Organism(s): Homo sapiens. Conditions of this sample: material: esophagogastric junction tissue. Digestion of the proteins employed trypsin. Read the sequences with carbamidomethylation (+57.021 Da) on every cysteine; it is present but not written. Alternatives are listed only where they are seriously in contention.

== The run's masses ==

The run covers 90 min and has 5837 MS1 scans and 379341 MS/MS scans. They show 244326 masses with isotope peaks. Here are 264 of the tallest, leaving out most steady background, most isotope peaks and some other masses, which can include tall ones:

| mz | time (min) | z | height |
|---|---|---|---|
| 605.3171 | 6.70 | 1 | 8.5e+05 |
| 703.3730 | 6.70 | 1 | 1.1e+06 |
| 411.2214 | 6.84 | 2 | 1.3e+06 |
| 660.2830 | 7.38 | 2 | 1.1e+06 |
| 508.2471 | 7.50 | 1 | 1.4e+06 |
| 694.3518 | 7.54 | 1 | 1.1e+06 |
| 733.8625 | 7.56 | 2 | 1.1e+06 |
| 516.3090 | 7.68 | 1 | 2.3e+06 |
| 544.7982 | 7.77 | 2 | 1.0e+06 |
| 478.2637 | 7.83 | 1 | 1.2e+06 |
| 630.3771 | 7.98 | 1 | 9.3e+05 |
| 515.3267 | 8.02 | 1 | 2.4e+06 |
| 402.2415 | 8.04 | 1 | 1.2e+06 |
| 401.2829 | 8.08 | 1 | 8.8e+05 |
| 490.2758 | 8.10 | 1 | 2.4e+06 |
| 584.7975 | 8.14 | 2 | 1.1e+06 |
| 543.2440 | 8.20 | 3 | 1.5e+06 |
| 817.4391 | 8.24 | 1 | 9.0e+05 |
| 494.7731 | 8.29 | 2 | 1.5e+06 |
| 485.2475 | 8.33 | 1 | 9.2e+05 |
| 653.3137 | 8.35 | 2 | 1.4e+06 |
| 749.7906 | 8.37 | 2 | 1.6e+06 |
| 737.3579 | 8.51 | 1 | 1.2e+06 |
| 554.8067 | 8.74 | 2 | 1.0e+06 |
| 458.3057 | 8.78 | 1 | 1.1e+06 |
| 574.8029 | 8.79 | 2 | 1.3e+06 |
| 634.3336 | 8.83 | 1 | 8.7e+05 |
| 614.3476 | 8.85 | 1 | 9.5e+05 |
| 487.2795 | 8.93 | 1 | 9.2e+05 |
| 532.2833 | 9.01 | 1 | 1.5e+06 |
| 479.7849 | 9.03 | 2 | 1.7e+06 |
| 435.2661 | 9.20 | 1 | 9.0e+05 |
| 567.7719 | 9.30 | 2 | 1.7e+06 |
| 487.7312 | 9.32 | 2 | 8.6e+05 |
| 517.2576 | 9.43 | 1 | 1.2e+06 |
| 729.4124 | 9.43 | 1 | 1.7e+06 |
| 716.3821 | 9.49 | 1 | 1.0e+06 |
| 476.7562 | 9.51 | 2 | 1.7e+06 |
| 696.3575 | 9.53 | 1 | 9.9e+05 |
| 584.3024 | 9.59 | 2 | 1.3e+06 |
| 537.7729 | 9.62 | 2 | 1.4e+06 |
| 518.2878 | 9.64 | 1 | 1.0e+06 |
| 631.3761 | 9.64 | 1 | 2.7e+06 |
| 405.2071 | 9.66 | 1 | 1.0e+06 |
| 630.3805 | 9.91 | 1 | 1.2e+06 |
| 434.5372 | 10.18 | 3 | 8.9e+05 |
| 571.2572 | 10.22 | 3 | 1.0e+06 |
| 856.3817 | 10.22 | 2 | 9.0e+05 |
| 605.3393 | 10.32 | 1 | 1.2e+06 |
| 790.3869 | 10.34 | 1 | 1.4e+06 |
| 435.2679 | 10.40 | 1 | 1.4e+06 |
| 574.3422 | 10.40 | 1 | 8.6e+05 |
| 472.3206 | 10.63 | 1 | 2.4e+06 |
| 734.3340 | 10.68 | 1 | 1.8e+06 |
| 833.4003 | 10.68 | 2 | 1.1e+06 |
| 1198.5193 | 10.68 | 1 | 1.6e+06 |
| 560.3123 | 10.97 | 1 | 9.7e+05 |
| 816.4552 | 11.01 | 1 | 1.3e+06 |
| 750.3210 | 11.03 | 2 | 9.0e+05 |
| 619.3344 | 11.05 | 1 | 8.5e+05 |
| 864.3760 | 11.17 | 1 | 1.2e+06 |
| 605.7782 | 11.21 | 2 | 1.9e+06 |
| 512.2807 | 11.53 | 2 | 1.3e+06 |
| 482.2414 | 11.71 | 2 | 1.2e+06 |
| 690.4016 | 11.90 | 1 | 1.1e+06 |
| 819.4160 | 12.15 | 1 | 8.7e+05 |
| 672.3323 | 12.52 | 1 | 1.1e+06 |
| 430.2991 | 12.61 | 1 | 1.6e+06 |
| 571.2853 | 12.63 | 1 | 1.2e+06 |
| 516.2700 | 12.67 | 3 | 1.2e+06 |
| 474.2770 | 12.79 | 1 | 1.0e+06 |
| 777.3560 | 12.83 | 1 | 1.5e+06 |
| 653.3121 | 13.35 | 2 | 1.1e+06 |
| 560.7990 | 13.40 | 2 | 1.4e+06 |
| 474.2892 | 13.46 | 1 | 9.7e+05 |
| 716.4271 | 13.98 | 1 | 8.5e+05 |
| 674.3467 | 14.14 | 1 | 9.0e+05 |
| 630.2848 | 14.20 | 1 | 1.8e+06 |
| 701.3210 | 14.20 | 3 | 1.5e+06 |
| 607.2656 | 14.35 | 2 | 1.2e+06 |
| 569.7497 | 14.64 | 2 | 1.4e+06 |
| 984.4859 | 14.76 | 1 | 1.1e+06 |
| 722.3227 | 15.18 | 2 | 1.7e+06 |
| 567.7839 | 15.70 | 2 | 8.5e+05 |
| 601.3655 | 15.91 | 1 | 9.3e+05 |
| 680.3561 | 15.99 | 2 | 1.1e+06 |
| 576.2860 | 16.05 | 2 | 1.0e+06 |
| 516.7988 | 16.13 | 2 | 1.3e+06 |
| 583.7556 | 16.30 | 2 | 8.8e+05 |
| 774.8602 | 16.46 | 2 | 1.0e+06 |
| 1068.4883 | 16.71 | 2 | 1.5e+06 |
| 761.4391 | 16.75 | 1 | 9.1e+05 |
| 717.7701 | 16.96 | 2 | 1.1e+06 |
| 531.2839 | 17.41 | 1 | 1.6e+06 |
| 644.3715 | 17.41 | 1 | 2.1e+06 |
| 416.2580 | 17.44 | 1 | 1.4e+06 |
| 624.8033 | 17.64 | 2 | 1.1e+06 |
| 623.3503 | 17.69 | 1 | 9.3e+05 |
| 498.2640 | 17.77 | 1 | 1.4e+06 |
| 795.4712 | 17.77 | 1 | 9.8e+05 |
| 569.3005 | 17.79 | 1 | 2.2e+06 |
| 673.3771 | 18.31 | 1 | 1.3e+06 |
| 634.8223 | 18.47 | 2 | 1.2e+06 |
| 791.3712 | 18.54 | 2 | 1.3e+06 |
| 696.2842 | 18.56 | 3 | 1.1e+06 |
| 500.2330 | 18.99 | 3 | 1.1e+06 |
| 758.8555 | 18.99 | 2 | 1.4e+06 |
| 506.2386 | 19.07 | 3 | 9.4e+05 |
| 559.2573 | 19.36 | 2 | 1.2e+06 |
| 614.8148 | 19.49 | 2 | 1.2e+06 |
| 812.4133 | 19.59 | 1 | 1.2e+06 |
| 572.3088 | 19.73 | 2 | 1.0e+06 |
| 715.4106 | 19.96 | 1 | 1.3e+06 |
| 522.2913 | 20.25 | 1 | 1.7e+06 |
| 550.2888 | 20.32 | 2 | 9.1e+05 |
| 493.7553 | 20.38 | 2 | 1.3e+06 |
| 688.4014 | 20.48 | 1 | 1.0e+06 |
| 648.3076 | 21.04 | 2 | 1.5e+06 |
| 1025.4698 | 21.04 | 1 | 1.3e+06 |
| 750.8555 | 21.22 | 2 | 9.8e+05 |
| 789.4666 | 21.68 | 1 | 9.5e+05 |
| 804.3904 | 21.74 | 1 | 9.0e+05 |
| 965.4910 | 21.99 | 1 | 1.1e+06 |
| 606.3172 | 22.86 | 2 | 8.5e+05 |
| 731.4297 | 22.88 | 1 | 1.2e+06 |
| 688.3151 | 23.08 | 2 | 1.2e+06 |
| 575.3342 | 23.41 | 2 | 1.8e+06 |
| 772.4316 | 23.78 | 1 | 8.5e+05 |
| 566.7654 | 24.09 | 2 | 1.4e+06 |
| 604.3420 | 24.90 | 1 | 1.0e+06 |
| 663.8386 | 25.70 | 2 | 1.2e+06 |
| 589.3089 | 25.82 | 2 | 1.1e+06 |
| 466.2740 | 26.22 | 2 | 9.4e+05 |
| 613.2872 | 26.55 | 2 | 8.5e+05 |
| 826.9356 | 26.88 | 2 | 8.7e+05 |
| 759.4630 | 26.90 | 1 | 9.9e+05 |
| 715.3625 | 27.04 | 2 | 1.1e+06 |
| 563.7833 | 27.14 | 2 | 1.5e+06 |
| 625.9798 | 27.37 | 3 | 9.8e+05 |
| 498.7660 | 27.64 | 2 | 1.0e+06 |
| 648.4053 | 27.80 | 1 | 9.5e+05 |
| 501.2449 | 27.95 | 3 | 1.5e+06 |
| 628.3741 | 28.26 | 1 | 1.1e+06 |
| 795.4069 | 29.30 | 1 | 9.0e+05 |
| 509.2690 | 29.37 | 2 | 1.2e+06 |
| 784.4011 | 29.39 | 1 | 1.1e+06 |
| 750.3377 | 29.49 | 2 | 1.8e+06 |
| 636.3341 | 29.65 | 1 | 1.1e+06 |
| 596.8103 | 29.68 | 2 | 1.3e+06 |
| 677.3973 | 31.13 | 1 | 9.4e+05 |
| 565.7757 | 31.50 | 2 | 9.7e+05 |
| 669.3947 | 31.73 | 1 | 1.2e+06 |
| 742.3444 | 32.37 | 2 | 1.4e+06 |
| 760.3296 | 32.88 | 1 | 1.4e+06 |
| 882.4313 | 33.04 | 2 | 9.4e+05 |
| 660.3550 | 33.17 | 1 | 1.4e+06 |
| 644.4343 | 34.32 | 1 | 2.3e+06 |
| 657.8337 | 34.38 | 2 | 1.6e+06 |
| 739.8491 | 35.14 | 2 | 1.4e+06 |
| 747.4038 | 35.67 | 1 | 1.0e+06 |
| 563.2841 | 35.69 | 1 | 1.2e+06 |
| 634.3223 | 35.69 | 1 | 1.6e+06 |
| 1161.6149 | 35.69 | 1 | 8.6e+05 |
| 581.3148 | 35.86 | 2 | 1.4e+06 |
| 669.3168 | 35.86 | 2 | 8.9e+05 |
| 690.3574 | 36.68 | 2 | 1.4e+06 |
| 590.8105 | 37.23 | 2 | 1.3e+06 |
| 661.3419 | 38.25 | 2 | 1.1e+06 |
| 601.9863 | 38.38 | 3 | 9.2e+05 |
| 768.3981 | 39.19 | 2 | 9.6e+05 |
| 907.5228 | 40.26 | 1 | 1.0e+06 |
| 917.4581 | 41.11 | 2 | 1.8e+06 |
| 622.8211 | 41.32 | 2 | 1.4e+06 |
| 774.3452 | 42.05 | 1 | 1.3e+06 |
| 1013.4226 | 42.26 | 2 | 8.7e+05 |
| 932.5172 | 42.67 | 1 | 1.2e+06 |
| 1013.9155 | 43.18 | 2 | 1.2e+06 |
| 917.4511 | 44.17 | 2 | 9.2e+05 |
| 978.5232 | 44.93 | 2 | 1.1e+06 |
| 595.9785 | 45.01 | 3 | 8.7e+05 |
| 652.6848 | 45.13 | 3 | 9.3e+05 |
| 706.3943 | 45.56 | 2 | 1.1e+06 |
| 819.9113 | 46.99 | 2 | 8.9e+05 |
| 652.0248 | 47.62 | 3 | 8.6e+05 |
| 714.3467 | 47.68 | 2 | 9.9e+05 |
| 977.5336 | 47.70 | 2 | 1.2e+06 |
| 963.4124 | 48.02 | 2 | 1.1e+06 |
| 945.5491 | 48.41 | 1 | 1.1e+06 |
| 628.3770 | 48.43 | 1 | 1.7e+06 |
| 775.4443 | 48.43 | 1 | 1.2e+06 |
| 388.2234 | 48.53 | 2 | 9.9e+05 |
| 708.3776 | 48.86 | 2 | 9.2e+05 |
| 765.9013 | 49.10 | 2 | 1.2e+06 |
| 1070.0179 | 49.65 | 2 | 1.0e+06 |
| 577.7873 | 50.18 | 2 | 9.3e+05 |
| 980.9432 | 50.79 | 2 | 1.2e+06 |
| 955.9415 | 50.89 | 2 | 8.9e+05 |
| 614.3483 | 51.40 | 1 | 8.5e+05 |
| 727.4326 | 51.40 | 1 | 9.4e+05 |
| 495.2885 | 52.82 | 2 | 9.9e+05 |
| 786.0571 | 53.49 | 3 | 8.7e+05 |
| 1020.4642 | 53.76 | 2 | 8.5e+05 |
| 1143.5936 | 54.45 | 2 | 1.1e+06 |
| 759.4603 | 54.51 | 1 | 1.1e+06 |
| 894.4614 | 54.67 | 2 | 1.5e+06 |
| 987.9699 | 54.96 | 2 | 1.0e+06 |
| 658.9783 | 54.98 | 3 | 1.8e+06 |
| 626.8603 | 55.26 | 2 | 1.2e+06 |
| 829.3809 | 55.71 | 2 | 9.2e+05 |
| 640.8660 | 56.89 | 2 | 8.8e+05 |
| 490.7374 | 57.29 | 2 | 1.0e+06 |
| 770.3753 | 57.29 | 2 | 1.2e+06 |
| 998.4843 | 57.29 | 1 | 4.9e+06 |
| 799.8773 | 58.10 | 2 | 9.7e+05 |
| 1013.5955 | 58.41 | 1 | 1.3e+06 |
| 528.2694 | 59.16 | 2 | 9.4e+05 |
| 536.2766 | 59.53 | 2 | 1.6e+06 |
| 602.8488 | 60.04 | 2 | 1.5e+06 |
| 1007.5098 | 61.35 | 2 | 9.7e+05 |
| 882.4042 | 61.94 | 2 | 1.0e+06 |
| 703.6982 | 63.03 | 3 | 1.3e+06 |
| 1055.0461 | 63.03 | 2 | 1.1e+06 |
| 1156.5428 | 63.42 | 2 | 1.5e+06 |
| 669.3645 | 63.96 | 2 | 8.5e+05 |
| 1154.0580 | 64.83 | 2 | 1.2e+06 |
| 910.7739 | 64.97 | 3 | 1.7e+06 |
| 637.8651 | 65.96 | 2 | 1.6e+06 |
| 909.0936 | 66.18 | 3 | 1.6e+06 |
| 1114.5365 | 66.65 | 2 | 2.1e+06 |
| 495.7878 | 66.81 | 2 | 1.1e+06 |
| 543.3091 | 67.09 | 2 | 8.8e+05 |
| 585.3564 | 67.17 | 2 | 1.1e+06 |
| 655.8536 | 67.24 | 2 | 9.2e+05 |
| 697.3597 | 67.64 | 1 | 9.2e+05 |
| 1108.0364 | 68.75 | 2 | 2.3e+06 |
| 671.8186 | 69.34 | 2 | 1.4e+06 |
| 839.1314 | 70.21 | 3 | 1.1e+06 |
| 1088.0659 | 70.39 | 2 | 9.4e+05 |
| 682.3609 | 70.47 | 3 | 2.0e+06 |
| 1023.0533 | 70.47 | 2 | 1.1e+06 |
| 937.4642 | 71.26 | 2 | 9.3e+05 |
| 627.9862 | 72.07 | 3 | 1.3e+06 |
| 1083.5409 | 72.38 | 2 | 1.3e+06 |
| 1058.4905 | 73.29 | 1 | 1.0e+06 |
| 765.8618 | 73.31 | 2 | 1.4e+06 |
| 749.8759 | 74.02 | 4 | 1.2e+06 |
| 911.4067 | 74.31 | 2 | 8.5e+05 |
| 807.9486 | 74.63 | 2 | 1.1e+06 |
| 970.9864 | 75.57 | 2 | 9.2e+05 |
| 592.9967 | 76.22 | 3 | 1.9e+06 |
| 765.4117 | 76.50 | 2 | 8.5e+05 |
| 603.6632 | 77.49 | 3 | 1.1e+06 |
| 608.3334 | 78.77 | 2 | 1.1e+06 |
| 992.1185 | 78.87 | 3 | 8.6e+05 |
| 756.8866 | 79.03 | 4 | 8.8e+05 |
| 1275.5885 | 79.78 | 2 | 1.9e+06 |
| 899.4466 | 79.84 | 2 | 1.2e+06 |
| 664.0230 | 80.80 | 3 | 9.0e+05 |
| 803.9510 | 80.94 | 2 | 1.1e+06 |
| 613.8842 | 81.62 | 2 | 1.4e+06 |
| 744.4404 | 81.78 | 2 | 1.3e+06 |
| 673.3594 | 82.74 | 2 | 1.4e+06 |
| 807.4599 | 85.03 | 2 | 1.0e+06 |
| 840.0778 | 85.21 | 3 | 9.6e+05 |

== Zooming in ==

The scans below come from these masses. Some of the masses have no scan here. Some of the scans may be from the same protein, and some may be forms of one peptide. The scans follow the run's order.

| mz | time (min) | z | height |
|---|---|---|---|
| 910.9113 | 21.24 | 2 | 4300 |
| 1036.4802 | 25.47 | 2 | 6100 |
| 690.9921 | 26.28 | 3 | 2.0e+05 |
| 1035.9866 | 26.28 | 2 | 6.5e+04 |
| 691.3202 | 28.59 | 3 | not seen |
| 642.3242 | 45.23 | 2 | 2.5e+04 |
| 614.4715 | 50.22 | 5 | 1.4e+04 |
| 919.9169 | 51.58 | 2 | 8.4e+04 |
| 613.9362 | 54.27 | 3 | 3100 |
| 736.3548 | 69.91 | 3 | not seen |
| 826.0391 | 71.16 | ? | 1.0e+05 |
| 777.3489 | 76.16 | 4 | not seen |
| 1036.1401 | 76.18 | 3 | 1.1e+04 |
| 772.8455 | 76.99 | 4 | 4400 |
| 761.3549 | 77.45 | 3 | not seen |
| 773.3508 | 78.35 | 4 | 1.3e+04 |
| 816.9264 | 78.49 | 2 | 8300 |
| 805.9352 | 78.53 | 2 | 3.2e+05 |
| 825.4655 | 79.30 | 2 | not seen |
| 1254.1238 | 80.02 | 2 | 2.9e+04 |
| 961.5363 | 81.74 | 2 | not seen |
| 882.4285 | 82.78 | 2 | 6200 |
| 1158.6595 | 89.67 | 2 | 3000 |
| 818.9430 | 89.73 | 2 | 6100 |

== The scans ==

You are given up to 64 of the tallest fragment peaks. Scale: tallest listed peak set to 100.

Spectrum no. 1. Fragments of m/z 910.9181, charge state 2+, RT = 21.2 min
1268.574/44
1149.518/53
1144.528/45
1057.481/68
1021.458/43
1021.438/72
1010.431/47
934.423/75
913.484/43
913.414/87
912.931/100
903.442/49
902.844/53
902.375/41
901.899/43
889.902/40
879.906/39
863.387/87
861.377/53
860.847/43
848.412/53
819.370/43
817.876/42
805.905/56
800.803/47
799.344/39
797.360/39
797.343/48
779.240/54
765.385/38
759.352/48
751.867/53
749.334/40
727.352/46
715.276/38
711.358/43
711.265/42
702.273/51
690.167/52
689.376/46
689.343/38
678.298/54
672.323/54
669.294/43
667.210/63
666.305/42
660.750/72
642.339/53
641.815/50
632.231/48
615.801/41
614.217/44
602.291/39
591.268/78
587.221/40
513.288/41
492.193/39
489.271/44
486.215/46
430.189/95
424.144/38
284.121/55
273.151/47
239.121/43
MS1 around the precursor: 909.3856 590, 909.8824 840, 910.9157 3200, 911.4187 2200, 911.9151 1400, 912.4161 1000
Matched peaks:
m/z 591.268: y5
m/z 678.298: y6
m/z 749.334: y7
m/z 863.387: y8
m/z 934.423: y9
m/z 1021.458: y10
m/z 1149.518: y11
m/z 817.876: y15^2+
m/z 861.377: y16^2+
m/z 430.189: b4
m/z 672.323: b6
m/z 284.121: b3-H2O
m/z 901.899: p-H2O^2+
Assignment: VSDQELQSANASVDDSR (99%)
Source protein: Ubiquitin-like modifier-activating enzyme 1 (UBA1, P22314)

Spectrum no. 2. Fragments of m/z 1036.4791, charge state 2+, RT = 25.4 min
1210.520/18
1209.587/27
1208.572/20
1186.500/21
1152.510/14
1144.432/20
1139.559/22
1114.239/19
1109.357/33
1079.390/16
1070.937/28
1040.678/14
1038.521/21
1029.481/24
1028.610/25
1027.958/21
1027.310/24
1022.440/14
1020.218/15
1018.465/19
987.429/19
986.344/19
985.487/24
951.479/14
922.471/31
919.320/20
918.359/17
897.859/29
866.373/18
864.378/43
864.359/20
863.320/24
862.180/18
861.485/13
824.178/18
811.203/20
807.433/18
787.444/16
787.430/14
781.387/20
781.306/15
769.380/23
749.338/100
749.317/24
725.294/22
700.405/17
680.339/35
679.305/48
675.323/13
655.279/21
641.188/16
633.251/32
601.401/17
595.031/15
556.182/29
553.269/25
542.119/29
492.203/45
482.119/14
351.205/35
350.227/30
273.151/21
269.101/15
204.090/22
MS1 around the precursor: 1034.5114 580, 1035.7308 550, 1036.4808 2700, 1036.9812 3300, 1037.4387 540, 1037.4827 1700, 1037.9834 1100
Matched peaks: -
Assignment: no peptide assigned

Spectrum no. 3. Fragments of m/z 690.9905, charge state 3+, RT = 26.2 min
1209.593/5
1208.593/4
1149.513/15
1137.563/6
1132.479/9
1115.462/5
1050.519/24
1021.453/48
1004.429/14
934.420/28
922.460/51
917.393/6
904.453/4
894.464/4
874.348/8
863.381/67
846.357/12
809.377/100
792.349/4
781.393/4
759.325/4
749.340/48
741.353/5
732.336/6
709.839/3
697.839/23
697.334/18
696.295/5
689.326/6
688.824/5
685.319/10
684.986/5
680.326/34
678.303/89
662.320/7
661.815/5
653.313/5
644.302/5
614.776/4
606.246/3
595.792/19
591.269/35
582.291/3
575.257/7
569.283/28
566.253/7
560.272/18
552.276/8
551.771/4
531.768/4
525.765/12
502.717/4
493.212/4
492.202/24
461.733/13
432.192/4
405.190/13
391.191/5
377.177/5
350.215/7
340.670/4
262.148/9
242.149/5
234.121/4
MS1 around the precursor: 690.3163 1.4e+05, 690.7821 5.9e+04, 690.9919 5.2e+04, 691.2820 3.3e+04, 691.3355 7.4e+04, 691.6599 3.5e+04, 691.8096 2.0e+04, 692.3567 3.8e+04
Relative to scan 1, the neutral mass is about 250.13 Da heavier. The peaks in common include scan 1's y5, y6, y7, y8, y9, y10 and y11. Shifted by that mass: that scan's b4 to 680.326 (b6 here), b6 to 922.460 (b8 here).
Matched peaks:
m/z 262.148: y2
m/z 377.177: y3
m/z 492.202: y4
m/z 591.269: y5
m/z 678.303: y6
m/z 749.340: y7
m/z 863.381: y8
m/z 432.192: y8^2+
m/z 934.420: y9
m/z 1021.453: y10
m/z 1149.513: y11
m/z 575.257: y11^2+
m/z 350.215: b3
m/z 552.276: b5
m/z 680.326: b6
m/z 340.670: b6^2+
m/z 809.377: b7
m/z 405.190: b7^2+
m/z 922.460: b8
m/z 461.733: b8^2+
m/z 1050.519: b9
m/z 525.765: b9^2+
m/z 1137.563: b10
m/z 569.283: b10^2+
m/z 1208.593: b11
m/z 661.815: b12^2+
m/z 697.334: b13^2+
m/z 846.357: y8-NH3
m/z 917.393: y9-NH3
m/z 1004.429: y10-NH3
m/z 502.717: y10-NH3^2+
m/z 1132.479: y11-NH3
m/z 566.253: y11-H2O^2+
m/z 662.320: b6-H2O
m/z 792.349: b7-NH3
m/z 904.453: b8-H2O
m/z 560.272: b10-H2O^2+
m/z 595.792: b11-H2O^2+
m/z 653.313: b12-NH3^2+
m/z 688.824: b13-NH3^2+
m/z 732.336: b14-NH3^2+
m/z 781.393: b15-H2O^2+
m/z 894.464: a8
m/z 684.986: p-H2O^3+
m/z 685.319: p-NH3^3+
m/z 242.149: LQ internal
m/z 689.326: b13-NH3^2+ 13C
m/z 697.839: b13^2+ 13C
m/z 1209.593: b11 13C
Assignment: IHVSDQELQSANASVDDSR (99%)
Source protein: Ubiquitin-like modifier-activating enzyme 1 (UBA1, P22314)

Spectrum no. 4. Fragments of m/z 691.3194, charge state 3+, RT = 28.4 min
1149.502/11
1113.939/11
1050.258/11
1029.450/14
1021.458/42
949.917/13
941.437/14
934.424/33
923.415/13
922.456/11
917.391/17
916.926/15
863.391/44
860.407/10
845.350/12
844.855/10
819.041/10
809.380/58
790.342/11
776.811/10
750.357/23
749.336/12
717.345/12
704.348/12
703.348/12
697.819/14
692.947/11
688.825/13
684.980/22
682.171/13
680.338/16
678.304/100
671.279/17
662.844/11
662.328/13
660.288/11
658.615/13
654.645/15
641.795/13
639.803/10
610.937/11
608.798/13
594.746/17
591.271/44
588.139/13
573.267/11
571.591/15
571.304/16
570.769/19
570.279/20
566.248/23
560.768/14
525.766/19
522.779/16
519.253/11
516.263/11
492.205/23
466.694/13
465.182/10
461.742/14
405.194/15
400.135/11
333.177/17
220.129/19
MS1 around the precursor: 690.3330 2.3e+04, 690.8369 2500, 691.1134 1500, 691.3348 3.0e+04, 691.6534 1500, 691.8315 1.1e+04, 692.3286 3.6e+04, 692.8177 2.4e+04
Matched peaks:
m/z 492.205: y4
m/z 591.271: y5
m/z 678.304: y6
m/z 749.336: y7
m/z 863.391: y8
m/z 934.424: y9
m/z 1021.458: y10
m/z 1149.502: y11
m/z 680.338: b6
m/z 809.380: b7
m/z 405.194: b7^2+
m/z 922.456: b8
m/z 461.742: b8^2+
m/z 525.766: b9^2+
m/z 573.267: y5-H2O
m/z 660.288: y6-H2O
m/z 917.391: y9-NH3
m/z 566.248: y11-H2O^2+
m/z 662.328: b6-H2O
m/z 560.768: b10-NH3^2+
m/z 688.825: b13-NH3^2+
Assignment: IHVSDQELQSANASVDDSR at M+1 (85%)
Source protein: Ubiquitin-like modifier-activating enzyme 1 (UBA1, P22314)

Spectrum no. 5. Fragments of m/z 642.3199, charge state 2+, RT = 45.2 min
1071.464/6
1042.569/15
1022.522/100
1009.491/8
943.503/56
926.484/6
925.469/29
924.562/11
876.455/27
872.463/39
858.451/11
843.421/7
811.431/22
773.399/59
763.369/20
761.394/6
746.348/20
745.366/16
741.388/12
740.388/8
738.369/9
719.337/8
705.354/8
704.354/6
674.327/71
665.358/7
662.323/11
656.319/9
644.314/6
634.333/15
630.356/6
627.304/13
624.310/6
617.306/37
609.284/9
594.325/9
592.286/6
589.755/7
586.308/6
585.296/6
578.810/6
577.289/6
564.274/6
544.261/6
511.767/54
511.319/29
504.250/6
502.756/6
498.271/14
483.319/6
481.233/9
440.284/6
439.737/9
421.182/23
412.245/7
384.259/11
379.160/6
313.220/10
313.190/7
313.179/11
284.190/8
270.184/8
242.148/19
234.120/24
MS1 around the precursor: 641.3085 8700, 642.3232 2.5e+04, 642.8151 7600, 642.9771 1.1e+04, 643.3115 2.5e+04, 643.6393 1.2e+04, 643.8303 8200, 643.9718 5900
Matched peaks:
m/z 498.271: y4
m/z 627.304: y5
m/z 740.388: y6
m/z 811.431: y7
m/z 925.469: y8
m/z 1022.522: y9
m/z 511.767: y9^2+
m/z 585.296: y10^2+
m/z 544.261: b5
m/z 242.148: y2-H2O
m/z 481.233: y4-NH3
m/z 502.756: y9-H2O^2+
m/z 234.120: a2
m/z 662.323: PNAIEH internal
Assignment: NFPNAIEHTLQ (99%)
Source protein: Ubiquitin-like modifier-activating enzyme 1 (UBA1, P22314)

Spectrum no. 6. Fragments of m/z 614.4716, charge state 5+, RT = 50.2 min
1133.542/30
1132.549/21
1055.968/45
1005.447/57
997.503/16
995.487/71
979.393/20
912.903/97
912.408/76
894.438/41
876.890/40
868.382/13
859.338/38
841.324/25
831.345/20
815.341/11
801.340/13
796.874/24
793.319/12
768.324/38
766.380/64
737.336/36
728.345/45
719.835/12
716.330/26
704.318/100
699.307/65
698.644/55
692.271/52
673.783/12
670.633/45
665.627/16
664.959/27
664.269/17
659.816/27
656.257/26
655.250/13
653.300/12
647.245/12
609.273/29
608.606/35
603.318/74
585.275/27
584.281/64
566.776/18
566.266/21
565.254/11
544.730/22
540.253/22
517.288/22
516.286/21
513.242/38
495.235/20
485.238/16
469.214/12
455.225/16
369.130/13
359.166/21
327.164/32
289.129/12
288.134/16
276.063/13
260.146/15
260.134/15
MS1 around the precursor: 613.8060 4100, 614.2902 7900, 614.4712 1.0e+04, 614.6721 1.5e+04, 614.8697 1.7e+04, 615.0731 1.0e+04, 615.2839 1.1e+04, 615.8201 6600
Matched peaks:
m/z 516.286: y4
m/z 603.318: y5
m/z 766.380: y6
m/z 894.438: y7
m/z 995.487: y8
m/z 1132.549: y9
m/z 566.776: y9^2+
m/z 659.816: y10^2+
m/z 728.345: y11^2+
m/z 796.874: y12^2+
m/z 876.890: y13^2+
m/z 912.408: y14^2+
m/z 608.606: y14^3+
m/z 1005.447: y15^2+
m/z 670.633: y15^3+
m/z 1055.968: y16^2+
m/z 704.318: y16^3+
m/z 737.336: y17^3+
m/z 327.164: b3
m/z 513.242: b4
m/z 584.281: b5
m/z 699.307: b6
m/z 859.338: b7
m/z 768.324: b18^3+
m/z 719.835: y11-NH3^2+
m/z 868.382: y13-NH3^2+
m/z 495.235: b4-H2O
m/z 566.266: b5-H2O
m/z 841.324: b7-H2O
m/z 831.345: a7
m/z 276.063: DC internal
m/z 288.134: TW internal
m/z 369.130: ACH internal
m/z 912.903: y14^2+ 13C
Assignment: PQTWADCVTWACHHWHTQYSNNIR (99%)
Source protein: Ubiquitin-like modifier-activating enzyme 1 (UBA1, P22314)

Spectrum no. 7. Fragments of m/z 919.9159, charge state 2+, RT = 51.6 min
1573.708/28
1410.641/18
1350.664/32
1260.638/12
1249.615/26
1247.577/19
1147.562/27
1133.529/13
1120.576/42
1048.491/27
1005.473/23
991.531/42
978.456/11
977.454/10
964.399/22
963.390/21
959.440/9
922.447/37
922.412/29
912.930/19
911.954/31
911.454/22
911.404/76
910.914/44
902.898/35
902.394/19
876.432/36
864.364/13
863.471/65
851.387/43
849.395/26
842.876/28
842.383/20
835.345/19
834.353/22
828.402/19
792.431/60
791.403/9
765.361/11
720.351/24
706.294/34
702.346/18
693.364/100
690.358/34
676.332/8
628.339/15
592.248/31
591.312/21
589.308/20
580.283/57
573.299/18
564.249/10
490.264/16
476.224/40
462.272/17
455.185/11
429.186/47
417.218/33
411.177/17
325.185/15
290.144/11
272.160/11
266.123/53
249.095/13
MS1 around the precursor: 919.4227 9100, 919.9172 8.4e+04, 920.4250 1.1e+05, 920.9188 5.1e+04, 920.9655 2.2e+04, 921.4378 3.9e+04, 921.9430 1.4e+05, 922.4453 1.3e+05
Matched peaks:
m/z 290.144: y2
m/z 476.224: y3
m/z 589.308: y4
m/z 690.358: y5
m/z 876.432: y6
m/z 1005.473: y7
m/z 1133.529: y8
m/z 1247.577: y9
m/z 1410.641: y10
m/z 1573.708: y11
m/z 851.387: y12^2+
m/z 266.123: b2
m/z 429.186: b3
m/z 592.248: b4
m/z 706.294: b5
m/z 834.353: b6
m/z 963.390: b7
m/z 842.383: y12-H2O^2+
m/z 842.876: y12-NH3^2+
m/z 249.095: b2-NH3
m/z 411.177: b3-H2O
m/z 910.914: p-H2O^2+
m/z 911.404: p-NH3^2+
m/z 964.399: b7 13C
Assignment: HQYYNQEWTLWDR (99%)
Source protein: Ubiquitin-like modifier-activating enzyme 1 (UBA1, P22314)
Likely co-fragmented peptide: LASAFTEEQAVLYNQR (2+), giving b3 272.160, y3 417.218, b5 490.264, y4 580.283, b6 591.312, y5 693.364, b7 720.351, y6 792.431, b8 849.395, y7 863.471, b9 977.454, y8 991.531, b10 1048.491, y9 1120.576, b11 1147.562, y10 1249.615, b12 1260.638, y11 1350.664

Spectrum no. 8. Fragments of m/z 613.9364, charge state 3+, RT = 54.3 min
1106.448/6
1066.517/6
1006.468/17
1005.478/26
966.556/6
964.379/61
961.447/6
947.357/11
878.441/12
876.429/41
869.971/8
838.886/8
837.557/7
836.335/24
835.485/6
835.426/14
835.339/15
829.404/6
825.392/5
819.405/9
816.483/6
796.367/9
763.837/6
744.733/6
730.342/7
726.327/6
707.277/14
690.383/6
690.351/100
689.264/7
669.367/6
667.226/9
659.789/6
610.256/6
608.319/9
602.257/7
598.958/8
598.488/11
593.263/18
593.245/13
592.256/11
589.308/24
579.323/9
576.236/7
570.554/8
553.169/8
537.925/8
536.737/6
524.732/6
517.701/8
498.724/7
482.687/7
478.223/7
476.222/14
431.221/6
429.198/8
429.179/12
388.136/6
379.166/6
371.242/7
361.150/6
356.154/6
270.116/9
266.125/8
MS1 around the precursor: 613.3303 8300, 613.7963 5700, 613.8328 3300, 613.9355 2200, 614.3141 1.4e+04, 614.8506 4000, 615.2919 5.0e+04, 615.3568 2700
Compared with scan 7, the neutral mass is about 0.97 Da heavier. The peaks in common include scan 7's b2, b4, y3, y4, y5, y6 and y7. Moved by the same mass: that scan's b5 to 707.277, b6 to 835.339, b7 to 964.379.
Matched peaks:
m/z 476.222: y3
m/z 589.308: y4
m/z 690.351: y5
m/z 876.429: y6
m/z 1005.478: y7
m/z 266.125: b2
m/z 592.256: b4
m/z 707.277: b5
m/z 835.339: b6
m/z 964.379: b7
m/z 482.687: b7^2+
m/z 689.264: b5-H2O
m/z 947.357: b7-NH3
Assignment: HQYYN[Deamidated]QEWTLWDR (95%)
Source protein: Ubiquitin-like modifier-activating enzyme 1 (UBA1, P22314)

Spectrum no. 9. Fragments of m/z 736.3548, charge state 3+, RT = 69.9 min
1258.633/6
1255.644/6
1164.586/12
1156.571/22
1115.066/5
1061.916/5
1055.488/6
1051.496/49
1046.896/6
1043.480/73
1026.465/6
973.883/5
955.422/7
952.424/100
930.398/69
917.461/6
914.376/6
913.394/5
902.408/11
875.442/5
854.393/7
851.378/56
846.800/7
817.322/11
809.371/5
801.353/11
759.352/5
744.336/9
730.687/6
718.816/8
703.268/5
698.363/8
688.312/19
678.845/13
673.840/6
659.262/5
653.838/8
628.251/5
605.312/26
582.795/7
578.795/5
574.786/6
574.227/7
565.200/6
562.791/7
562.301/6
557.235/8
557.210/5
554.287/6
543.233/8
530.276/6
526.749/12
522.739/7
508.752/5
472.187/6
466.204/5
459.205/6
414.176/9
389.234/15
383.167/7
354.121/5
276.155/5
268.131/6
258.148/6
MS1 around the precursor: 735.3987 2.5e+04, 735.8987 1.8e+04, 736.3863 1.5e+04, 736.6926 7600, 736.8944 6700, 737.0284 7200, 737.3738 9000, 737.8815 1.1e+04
Matched peaks:
m/z 276.155: y2
m/z 389.234: y3
m/z 605.312: y5
m/z 851.378: y7
m/z 952.424: y8
m/z 1051.496: y9
m/z 1164.586: y10
m/z 582.795: y10^2+
m/z 744.336: b8
m/z 801.353: b9
m/z 930.398: b10
m/z 1043.480: b11
m/z 1156.571: b12
m/z 1255.644: b13
m/z 258.148: y2-H2O
m/z 902.408: a10
m/z 730.687: p-NH3^3+
m/z 459.205: DTIE internal
Assignment: IGLGCGEGGEIIVTDMDTIEK (99%)
Source protein: Ubiquitin-like modifier-activating enzyme 1 (UBA1, P22314)

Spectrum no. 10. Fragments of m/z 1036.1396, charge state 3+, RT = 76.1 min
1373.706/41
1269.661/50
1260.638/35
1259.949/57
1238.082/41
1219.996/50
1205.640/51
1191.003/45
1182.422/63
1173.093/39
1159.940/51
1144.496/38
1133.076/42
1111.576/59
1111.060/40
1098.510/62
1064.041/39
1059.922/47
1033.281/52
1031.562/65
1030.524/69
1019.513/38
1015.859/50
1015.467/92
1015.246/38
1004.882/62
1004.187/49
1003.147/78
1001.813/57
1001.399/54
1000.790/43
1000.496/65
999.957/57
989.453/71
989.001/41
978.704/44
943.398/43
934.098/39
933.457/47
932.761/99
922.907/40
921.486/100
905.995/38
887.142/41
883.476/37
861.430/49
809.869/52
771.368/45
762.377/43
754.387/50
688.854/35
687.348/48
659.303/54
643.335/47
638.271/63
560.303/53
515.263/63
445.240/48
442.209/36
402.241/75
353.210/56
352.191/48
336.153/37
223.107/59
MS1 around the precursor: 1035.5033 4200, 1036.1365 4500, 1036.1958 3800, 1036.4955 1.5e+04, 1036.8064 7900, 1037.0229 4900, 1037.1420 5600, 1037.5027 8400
Matched peaks:
m/z 402.241: y3
m/z 1373.706: y12
m/z 687.348: y12^2+
m/z 861.430: y15^2+
m/z 932.761: y24^3+
m/z 1001.399: b16^2+
Assignment: M[Oxidation]YPIDFEKDDDSNFHMDFIVAASNLR (50%); or MYPIDFEKDDDSNFHM[Oxidation]DFIVAASNLR (10%)
Source protein: Ubiquitin-like modifier-activating enzyme 1 (UBA1, P22314), if the peptide is right

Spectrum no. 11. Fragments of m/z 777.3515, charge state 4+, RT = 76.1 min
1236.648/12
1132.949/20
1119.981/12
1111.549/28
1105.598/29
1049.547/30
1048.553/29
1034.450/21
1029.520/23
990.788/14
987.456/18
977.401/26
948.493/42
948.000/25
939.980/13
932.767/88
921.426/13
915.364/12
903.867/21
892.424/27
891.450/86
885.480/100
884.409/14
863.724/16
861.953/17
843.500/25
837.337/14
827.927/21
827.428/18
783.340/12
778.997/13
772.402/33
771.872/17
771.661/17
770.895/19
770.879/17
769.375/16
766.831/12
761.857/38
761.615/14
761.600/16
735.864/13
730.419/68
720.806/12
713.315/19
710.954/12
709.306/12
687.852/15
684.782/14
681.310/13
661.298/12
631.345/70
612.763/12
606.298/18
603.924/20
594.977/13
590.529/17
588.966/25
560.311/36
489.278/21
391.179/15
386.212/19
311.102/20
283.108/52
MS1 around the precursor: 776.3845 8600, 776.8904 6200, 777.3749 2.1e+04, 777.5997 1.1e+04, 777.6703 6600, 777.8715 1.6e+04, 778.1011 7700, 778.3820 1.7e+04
Matched peaks:
m/z 489.278: y4
m/z 560.311: y5
m/z 631.345: y6
m/z 730.419: y7
m/z 843.500: y8
m/z 1105.598: y10
m/z 1236.648: y11
m/z 932.767: y24^3+
m/z 311.102: b2
m/z 783.340: b6
m/z 684.782: b11-NH3^2+
m/z 283.108: a2
Assignment: M[Oxidation]YPIDFEKDDDSNFHMDFIVAASNLR (90%)
Source protein: Ubiquitin-like modifier-activating enzyme 1 (UBA1, P22314)

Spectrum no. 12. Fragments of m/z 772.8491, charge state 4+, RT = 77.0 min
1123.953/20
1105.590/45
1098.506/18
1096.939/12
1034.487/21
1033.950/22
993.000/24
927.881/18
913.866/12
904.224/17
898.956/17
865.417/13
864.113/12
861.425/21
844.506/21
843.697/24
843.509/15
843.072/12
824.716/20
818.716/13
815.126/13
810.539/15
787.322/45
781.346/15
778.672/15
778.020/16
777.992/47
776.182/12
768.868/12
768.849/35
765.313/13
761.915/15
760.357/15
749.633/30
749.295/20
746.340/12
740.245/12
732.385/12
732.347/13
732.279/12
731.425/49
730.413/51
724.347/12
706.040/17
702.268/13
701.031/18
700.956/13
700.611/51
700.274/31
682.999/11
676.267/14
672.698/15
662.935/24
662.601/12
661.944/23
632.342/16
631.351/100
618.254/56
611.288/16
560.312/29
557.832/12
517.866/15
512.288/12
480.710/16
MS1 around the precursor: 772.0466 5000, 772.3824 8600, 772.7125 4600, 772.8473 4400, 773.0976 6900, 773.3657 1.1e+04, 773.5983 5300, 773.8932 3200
Matched peaks:
m/z 560.312: y5
m/z 631.351: y6
m/z 730.413: y7
m/z 843.509: y8
m/z 1105.590: y10
m/z 861.425: y15^2+
m/z 1033.950: y18^2+
m/z 732.347: y19^3+
m/z 618.254: b5
m/z 765.313: b6
m/z 661.944: b16^3+
m/z 700.274: b17^3+
m/z 749.295: b18^3+
m/z 843.697: b21^3+
m/z 700.611: b17^3+ 13C
m/z 749.633: b18^3+ 13C
Assignment: M[Oxidation]YPID[Dehydrated]FEKDDDSNFHMDFIVAASNLR (25%); or MYP[Oxidation]ID[Dehydrated]FEKDDDSNFHMDFIVAASNLR (5%)
Source protein: Ubiquitin-like modifier-activating enzyme 1 (UBA1, P22314), if the peptide is right

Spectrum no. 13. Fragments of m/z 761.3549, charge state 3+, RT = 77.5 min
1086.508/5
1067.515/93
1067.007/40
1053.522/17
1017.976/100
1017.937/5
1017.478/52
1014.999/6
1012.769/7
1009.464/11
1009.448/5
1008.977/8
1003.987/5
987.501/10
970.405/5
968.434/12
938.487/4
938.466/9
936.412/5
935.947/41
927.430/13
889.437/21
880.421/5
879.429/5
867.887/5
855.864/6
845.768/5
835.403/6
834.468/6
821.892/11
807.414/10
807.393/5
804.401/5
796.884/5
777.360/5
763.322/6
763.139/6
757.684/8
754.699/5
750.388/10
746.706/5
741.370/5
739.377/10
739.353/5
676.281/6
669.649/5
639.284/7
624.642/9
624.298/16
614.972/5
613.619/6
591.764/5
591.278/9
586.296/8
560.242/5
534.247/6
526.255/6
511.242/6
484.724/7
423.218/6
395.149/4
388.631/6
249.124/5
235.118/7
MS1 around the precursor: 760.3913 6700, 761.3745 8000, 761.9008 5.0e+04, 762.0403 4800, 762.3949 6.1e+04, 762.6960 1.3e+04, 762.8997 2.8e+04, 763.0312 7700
Matched peaks:
m/z 249.124: y2
m/z 777.360: y6
m/z 987.501: y8
m/z 395.149: b3
m/z 968.434: b8
m/z 484.724: b8^2+
m/z 1067.515: b9
m/z 534.247: b9^2+
m/z 591.278: b10^2+
m/z 821.892: b14^2+
m/z 935.947: b16^2+
m/z 1017.478: b17^2+
m/z 1067.007: b18^2+
m/z 1003.987: y17-H2O^2+
m/z 835.403: b7-H2O
m/z 639.284: b11-H2O^2+
m/z 927.430: b16-NH3^2+
m/z 1008.977: b17-NH3^2+
m/z 235.118: PH internal
m/z 739.377: PLHLDY internal
m/z 1017.976: b17^2+ 13C
Assignment: CPHPLTFDVNNPLHLDYVM (99%)
Source protein: Ubiquitin-like modifier-activating enzyme 1 (UBA1, P22314)

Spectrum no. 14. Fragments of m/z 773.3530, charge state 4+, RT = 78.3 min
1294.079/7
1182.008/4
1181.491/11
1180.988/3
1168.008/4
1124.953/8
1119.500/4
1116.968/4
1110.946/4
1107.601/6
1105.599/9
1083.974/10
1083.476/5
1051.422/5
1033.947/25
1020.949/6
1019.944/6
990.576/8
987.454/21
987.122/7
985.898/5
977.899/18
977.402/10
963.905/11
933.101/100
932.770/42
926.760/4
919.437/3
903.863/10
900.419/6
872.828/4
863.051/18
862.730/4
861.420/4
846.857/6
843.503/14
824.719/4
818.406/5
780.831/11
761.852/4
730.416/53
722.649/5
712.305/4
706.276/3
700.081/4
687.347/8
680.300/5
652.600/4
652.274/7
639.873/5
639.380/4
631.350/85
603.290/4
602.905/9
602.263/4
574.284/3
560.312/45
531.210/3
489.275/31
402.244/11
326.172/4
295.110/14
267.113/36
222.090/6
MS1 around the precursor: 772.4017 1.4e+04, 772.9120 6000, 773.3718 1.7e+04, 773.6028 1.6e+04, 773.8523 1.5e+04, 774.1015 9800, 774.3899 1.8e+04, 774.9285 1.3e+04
Against scan 11, the neutral mass is about 15.99 Da lighter. Shared peaks include scan 11's y4, y5, y6, y7, y8, y10 and y24^3+. Shifted by that mass: scan 11's b2 to 295.110.
Matched peaks:
m/z 402.244: y3
m/z 489.275: y4
m/z 560.312: y5
m/z 631.350: y6
m/z 730.416: y7
m/z 843.503: y8
m/z 990.576: y9
m/z 1105.599: y10
m/z 687.347: y12^2+
m/z 861.420: y15^2+
m/z 1033.947: y18^2+
m/z 862.730: y22^3+
m/z 900.419: y23^3+
m/z 932.770: y24^3+
m/z 987.122: y25^3+
m/z 295.110: b2
m/z 1180.988: b19^2+
m/z 602.263: b5-H2O
m/z 267.113: a2
m/z 326.172: PID internal
m/z 933.101: y24^3+ 13C
m/z 987.454: y25^3+ 13C
Assignment: MYPIDFEKDDDSNFHMDFIVAASNLR (99%)
Source protein: Ubiquitin-like modifier-activating enzyme 1 (UBA1, P22314)

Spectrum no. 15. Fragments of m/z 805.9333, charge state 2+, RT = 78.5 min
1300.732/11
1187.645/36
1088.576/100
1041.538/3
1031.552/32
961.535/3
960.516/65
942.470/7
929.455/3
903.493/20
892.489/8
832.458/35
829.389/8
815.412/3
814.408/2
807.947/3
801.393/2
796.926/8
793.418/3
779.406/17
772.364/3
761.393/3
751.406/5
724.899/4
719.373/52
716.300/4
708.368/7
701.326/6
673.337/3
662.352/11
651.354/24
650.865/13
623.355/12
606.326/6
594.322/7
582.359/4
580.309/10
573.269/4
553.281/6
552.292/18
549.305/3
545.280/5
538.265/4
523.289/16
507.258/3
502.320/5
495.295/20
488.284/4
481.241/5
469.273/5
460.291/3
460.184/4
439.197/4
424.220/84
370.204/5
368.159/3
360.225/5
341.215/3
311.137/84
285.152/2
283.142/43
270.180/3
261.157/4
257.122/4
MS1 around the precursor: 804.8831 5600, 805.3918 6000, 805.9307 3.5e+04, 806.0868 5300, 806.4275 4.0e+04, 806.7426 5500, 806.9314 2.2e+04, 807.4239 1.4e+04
Matched peaks:
m/z 502.320: y4
m/z 662.352: y5
m/z 719.373: y6
m/z 832.458: y7
m/z 903.493: y8
m/z 960.516: y9
m/z 1031.552: y10
m/z 1088.576: y11
m/z 1187.645: y12
m/z 594.322: y12^2+
m/z 1300.732: y13
m/z 650.865: y13^2+
m/z 311.137: b2
m/z 424.220: b3
m/z 523.289: b4
m/z 580.309: b5
m/z 651.354: b6
m/z 708.368: b7
m/z 779.406: b8
m/z 892.489: b9
m/z 761.393: b8-H2O
m/z 283.142: a2
m/z 495.295: a4
m/z 623.355: a6
m/z 751.406: a8
m/z 796.926: p-H2O^2+
m/z 257.122: GAGA internal
m/z 261.157: FL internal
m/z 270.180: LVG internal
m/z 341.215: LVGA internal
m/z 360.225: FLV internal
m/z 460.184: IGCE internal
Assignment: YFLVGAGAIGCELLK (99%)
Source protein: Ubiquitin-like modifier-activating enzyme 1 (UBA1, P22314)

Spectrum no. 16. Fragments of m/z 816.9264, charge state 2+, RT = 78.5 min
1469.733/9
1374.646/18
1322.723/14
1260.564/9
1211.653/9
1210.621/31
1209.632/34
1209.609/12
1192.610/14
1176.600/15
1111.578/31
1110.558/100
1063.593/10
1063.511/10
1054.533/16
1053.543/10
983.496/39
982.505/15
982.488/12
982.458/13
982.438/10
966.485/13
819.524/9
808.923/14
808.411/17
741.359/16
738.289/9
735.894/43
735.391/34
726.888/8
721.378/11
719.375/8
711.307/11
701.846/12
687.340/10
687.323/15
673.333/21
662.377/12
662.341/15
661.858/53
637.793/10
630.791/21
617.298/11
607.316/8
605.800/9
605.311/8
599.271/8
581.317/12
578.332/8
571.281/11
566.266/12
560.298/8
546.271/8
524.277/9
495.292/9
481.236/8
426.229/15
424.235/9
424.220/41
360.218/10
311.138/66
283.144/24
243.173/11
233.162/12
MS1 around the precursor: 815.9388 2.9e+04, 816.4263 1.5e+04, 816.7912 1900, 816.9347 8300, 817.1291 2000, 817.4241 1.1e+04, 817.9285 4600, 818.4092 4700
Against scan 15, this peptide measures about 21.99 Da heavier. The peaks in common include that scan's b2 and b3. Shifted by that mass: that scan's y6 to 741.359, y9 to 982.505, y10 to 1053.543, y11 to 1110.558, y12 to 1209.632.
Matched peaks:
m/z 741.359: y6
m/z 982.505: y9
m/z 1053.543: y10
m/z 1110.558: y11
m/z 1209.632: y12
m/z 605.311: y12^2+
m/z 1322.723: y13
m/z 661.858: y13^2+
m/z 735.391: y14^2+
m/z 311.138: b2
m/z 424.220: b3
m/z 1260.564: b12
m/z 243.173: y2-NH3
m/z 1192.610: y12-NH3
m/z 726.888: y14-NH3^2+
m/z 283.144: a2
m/z 808.411: p-NH3^2+
m/z 735.894: y14^2+ 13C
Assignment: YFLVGAGAIGCELLK + a sodium ion in place of a proton (+21.982 Da) (site open) (90%)
Source protein: Ubiquitin-like modifier-activating enzyme 1 (UBA1, P22314)

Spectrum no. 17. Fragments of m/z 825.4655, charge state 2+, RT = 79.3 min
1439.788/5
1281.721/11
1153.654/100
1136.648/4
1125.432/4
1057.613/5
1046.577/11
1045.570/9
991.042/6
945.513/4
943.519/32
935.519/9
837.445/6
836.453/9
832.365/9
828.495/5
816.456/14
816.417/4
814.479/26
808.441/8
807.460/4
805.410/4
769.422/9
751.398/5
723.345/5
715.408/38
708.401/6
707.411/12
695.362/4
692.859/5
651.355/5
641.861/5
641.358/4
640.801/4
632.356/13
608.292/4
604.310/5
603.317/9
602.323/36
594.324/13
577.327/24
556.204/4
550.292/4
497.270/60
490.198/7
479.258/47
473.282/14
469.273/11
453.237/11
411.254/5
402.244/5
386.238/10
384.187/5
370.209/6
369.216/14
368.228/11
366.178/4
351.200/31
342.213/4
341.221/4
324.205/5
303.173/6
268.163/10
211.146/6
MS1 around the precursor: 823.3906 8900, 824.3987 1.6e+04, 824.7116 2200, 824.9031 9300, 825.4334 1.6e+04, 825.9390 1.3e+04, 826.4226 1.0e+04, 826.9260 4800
Matched peaks:
m/z 303.173: y2
m/z 402.244: y3
m/z 473.282: y4
m/z 602.323: y5
m/z 715.408: y6
m/z 814.479: y7
m/z 943.519: y8
m/z 1153.654: y10
m/z 577.327: y10^2+
m/z 1281.721: y11
m/z 641.358: y11^2+
m/z 1439.788: y13
m/z 211.146: b2
m/z 268.163: b3
m/z 369.216: b4
m/z 497.270: b5
m/z 594.324: b6
m/z 707.411: b7
m/z 836.453: b8
m/z 935.519: b9
m/z 1136.648: y10-NH3
m/z 632.356: y11-H2O^2+
m/z 351.200: b4-H2O
m/z 479.258: b5-H2O
m/z 469.273: a5
m/z 816.456: p-H2O^2+
m/z 384.187: GTQP internal
m/z 641.861: y11^2+ 13C
Assignment: [Delta:H(2)C(2)]-LAGTQPLEVLEAVQR (90%)
Source protein: Ubiquitin-like modifier-activating enzyme 1 (UBA1, P22314)

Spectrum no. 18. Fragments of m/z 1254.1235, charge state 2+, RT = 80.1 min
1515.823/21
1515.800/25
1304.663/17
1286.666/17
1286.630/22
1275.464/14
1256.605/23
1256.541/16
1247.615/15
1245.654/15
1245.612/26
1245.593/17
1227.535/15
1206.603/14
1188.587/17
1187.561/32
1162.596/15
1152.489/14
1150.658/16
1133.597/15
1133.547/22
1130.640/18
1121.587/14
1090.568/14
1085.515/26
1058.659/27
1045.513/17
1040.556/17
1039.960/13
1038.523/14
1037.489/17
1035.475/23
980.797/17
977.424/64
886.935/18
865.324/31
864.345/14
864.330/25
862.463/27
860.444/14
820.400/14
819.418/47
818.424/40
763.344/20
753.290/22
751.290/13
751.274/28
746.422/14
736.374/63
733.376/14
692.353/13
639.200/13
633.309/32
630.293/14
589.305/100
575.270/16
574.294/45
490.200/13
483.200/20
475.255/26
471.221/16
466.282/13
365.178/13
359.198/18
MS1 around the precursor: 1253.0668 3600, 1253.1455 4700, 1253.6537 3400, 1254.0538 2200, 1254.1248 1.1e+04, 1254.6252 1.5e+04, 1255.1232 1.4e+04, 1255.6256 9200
Matched peaks:
m/z 574.294: y5
m/z 818.424: y7
m/z 1085.515: y20^2+
m/z 589.305: b5
m/z 736.374: b6
m/z 1045.513: b9
m/z 1286.666: b11
m/z 1133.547: y21-NH3^2+
m/z 1245.612: p-NH3^2+
Assignment: [Gln->pyro-Glu]-QLLHNFPPDQLTSSGAPFWSGPK (90%)
Source protein: Ubiquitin-like modifier-activating enzyme 1 (UBA1, P22314)

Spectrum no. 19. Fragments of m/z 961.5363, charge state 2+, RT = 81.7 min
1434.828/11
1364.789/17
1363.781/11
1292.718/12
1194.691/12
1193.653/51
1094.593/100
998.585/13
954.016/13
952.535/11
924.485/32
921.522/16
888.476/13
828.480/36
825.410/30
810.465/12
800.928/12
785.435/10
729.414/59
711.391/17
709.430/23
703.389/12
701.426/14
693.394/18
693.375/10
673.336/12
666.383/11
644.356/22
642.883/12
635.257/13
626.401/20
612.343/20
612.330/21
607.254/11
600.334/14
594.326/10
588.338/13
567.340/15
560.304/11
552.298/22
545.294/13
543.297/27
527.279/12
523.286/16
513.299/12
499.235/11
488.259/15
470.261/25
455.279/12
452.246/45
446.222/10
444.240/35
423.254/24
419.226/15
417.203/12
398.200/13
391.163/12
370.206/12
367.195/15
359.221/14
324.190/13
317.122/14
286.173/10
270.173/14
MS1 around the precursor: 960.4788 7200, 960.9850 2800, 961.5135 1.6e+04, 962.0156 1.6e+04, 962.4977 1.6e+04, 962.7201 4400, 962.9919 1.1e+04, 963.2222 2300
Matched peaks:
m/z 423.254: y3
m/z 552.298: y4
m/z 825.410: y6
m/z 924.485: y7
m/z 1094.593: y9
m/z 1193.653: y10
m/z 1292.718: y11
m/z 1363.781: y12
m/z 1434.828: y13
m/z 286.173: b3
m/z 729.414: b8
m/z 828.480: b9
m/z 998.585: b11
m/z 588.338: y10-H2O^2+
m/z 470.261: b5-H2O
m/z 612.330: b7-H2O
m/z 711.391: b8-H2O
m/z 810.465: b9-H2O
m/z 952.535: p-H2O^2+
m/z 1364.789: y12 13C
Assignment: IATTTAAVVGLVCLELYK (99%)
Source protein: Ubiquitin-like modifier-activating enzyme 1 (UBA1, P22314)

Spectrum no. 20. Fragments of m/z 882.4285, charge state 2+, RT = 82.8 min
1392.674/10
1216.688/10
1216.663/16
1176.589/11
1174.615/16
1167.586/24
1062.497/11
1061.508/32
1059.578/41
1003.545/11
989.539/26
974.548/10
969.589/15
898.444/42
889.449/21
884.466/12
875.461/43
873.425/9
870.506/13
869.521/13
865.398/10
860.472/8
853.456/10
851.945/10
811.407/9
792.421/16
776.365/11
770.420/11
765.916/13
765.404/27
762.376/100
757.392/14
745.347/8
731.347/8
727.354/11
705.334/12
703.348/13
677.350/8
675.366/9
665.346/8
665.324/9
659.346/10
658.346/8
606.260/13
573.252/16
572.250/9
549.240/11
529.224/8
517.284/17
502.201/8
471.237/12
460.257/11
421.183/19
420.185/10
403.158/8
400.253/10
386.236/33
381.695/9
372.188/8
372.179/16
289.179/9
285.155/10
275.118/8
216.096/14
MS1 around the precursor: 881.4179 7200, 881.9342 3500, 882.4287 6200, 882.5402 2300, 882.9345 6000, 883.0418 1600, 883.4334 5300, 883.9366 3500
Matched peaks:
m/z 386.236: y4
m/z 517.284: y5
m/z 811.407: y7
m/z 898.444: y8
m/z 1061.508: y9
m/z 1174.615: y10
m/z 1392.674: y12
m/z 216.096: b2
m/z 372.188: b4
m/z 703.348: b7
m/z 572.250: b6-H2O
m/z 873.425: p-H2O^2+
m/z 285.155: QGV internal
Assignment: SQGVSMLYSFFMPAAK (99%)
Source protein: Ubiquitin-like modifier-activating enzyme 1 (UBA1, P22314)

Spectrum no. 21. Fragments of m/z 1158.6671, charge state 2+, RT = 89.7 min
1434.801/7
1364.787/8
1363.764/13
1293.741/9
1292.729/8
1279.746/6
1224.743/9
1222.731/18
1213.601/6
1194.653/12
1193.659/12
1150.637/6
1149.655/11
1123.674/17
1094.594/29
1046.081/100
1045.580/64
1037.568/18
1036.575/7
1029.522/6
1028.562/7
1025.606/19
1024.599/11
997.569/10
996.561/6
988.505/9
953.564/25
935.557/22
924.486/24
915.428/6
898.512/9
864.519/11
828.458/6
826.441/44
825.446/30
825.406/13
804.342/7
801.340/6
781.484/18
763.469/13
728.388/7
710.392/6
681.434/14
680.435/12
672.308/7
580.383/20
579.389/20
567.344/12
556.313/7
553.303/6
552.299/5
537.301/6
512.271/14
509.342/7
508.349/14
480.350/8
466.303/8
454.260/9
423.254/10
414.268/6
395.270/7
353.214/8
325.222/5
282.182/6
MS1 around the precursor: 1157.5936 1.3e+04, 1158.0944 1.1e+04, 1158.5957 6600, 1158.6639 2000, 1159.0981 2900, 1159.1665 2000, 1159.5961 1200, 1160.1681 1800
Compared with scan 19, the neutral mass is about 394.26 Da heavier. The peaks in common include scan 19's y4, y6, y7, y9, y10, y11, y12 and y13. Moved by the same mass: scan 19's b3 to 680.435 (b7 here), b8 to 1123.674 (b12 here), b9 to 1222.731 (b13 here).
Matched peaks:
m/z 423.254: y3
m/z 552.299: y4
m/z 825.406: y6
m/z 924.486: y7
m/z 1037.568: y8
m/z 1094.594: y9
m/z 1193.659: y10
m/z 1292.729: y11
m/z 1363.764: y12
m/z 1434.801: y13
m/z 1045.580: y20^2+
m/z 395.270: b4
m/z 508.349: b5
m/z 579.389: b6
m/z 680.435: b7
m/z 781.484: b8
m/z 953.564: b10
m/z 1024.599: b11
m/z 1123.674: b12
m/z 1222.731: b13
m/z 1279.746: b14
m/z 1036.575: y20-H2O^2+
m/z 763.469: b8-H2O
m/z 864.519: b9-H2O
m/z 935.557: b10-H2O
m/z 480.350: a5
m/z 1149.655: p-H2O^2+
m/z 282.182: IPA internal
m/z 1046.081: y20^2+ 13C
m/z 1194.653: y10 13C
m/z 1293.741: y11 13C
Assignment: IIPAIATTTAAVVGLVCLELYK (99%)
Source protein: Ubiquitin-like modifier-activating enzyme 1 (UBA1, P22314)

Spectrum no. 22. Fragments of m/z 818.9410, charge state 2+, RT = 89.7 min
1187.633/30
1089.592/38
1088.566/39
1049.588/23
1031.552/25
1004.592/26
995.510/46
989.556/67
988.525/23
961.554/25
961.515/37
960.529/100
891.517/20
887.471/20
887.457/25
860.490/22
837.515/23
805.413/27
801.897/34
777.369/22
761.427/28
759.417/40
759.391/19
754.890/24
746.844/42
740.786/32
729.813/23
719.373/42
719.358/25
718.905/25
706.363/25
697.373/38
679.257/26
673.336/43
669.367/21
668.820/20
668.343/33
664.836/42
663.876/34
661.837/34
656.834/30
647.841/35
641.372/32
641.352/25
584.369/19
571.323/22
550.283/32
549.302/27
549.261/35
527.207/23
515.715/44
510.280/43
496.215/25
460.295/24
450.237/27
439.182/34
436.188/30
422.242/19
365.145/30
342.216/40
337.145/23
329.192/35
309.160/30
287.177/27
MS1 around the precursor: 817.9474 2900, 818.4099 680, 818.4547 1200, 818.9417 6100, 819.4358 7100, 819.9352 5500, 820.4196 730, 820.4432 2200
Matched peaks:
m/z 719.373: y6
m/z 960.529: y9
m/z 1031.552: y10
m/z 1088.566: y11
m/z 1187.633: y12
m/z 450.237: b3
m/z 549.302: b4
m/z 805.413: b8
m/z 309.160: a2
m/z 422.242: a3
Assignment: [Delta:H(2)C(2)]-YFLVGAGAIGCELLK (35%)
Source protein: Ubiquitin-like modifier-activating enzyme 1 (UBA1, P22314), if the peptide is right

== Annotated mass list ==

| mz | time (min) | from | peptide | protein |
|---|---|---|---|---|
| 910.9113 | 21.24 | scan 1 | VSDQELQSANASVDDSR | UBA1 |
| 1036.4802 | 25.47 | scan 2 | not assigned | - |
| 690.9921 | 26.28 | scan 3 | IHVSDQELQSANASVDDSR | UBA1 |
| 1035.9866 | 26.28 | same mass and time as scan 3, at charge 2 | IHVSDQELQSANASVDDSR | UBA1 |
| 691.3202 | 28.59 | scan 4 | IHVSDQELQSANASVDDSR at M+1 | UBA1 |
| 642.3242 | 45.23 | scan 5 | NFPNAIEHTLQ | UBA1 |
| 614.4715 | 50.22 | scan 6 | PQTWADCVTWACHHWHTQYSNNIR | UBA1 |
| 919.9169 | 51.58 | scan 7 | HQYYNQEWTLWDR | UBA1 |
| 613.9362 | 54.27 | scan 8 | HQYYN[Deamidated]QEWTLWDR | UBA1 |
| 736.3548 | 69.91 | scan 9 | IGLGCGEGGEIIVTDMDTIEK | UBA1 |
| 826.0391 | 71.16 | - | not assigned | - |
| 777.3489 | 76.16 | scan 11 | M[Oxidation]YPIDFEKDDDSNFHMDFIVAASNLR | UBA1 |
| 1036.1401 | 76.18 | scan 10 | M[Oxidation]YPIDFEKDDDSNFHMDFIVAASNLR (uncertain) | UBA1, if the peptide is right |
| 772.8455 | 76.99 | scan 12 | M[Oxidation]YPID[Dehydrated]FEKDDDSNFHMDFIVAASNLR (only a guess) | UBA1, if the peptide is right |
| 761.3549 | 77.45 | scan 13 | CPHPLTFDVNNPLHLDYVM | UBA1 |
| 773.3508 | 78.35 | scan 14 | MYPIDFEKDDDSNFHMDFIVAASNLR | UBA1 |
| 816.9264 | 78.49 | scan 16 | YFLVGAGAIGCELLK with a sodium ion in place of a proton (+21.982 Da); the site is not settled | UBA1 |
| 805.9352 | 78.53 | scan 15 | YFLVGAGAIGCELLK | UBA1 |
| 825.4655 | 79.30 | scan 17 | [Delta:H(2)C(2)]-LAGTQPLEVLEAVQR | UBA1 |
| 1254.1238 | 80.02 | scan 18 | [Gln->pyro-Glu]-QLLHNFPPDQLTSSGAPFWSGPK | UBA1 |
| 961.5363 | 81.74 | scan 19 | IATTTAAVVGLVCLELYK | UBA1 |
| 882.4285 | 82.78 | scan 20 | SQGVSMLYSFFMPAAK | UBA1 |
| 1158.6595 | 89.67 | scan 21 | IIPAIATTTAAVVGLVCLELYK | UBA1 |
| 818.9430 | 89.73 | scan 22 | [Delta:H(2)C(2)]-YFLVGAGAIGCELLK (only a guess) | UBA1, if the peptide is right |

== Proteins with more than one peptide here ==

- Scans 1, 3, 4, 5, 6, 7, 8, 9, 11, 13, 14, 15, 16, 17, 18, 19, 20 and 21: 14 peptides of Ubiquitin-like modifier-activating enzyme 1 (UBA1, P22314). These scans cover residues 471-485, 490-510, 636-646, 679-693, 700-746, 748-766, 807-825, 844-869, 890-911, 945-957 and 991-1006 of its 1058 residues. Scans 10, 12 and 22 may belong here too.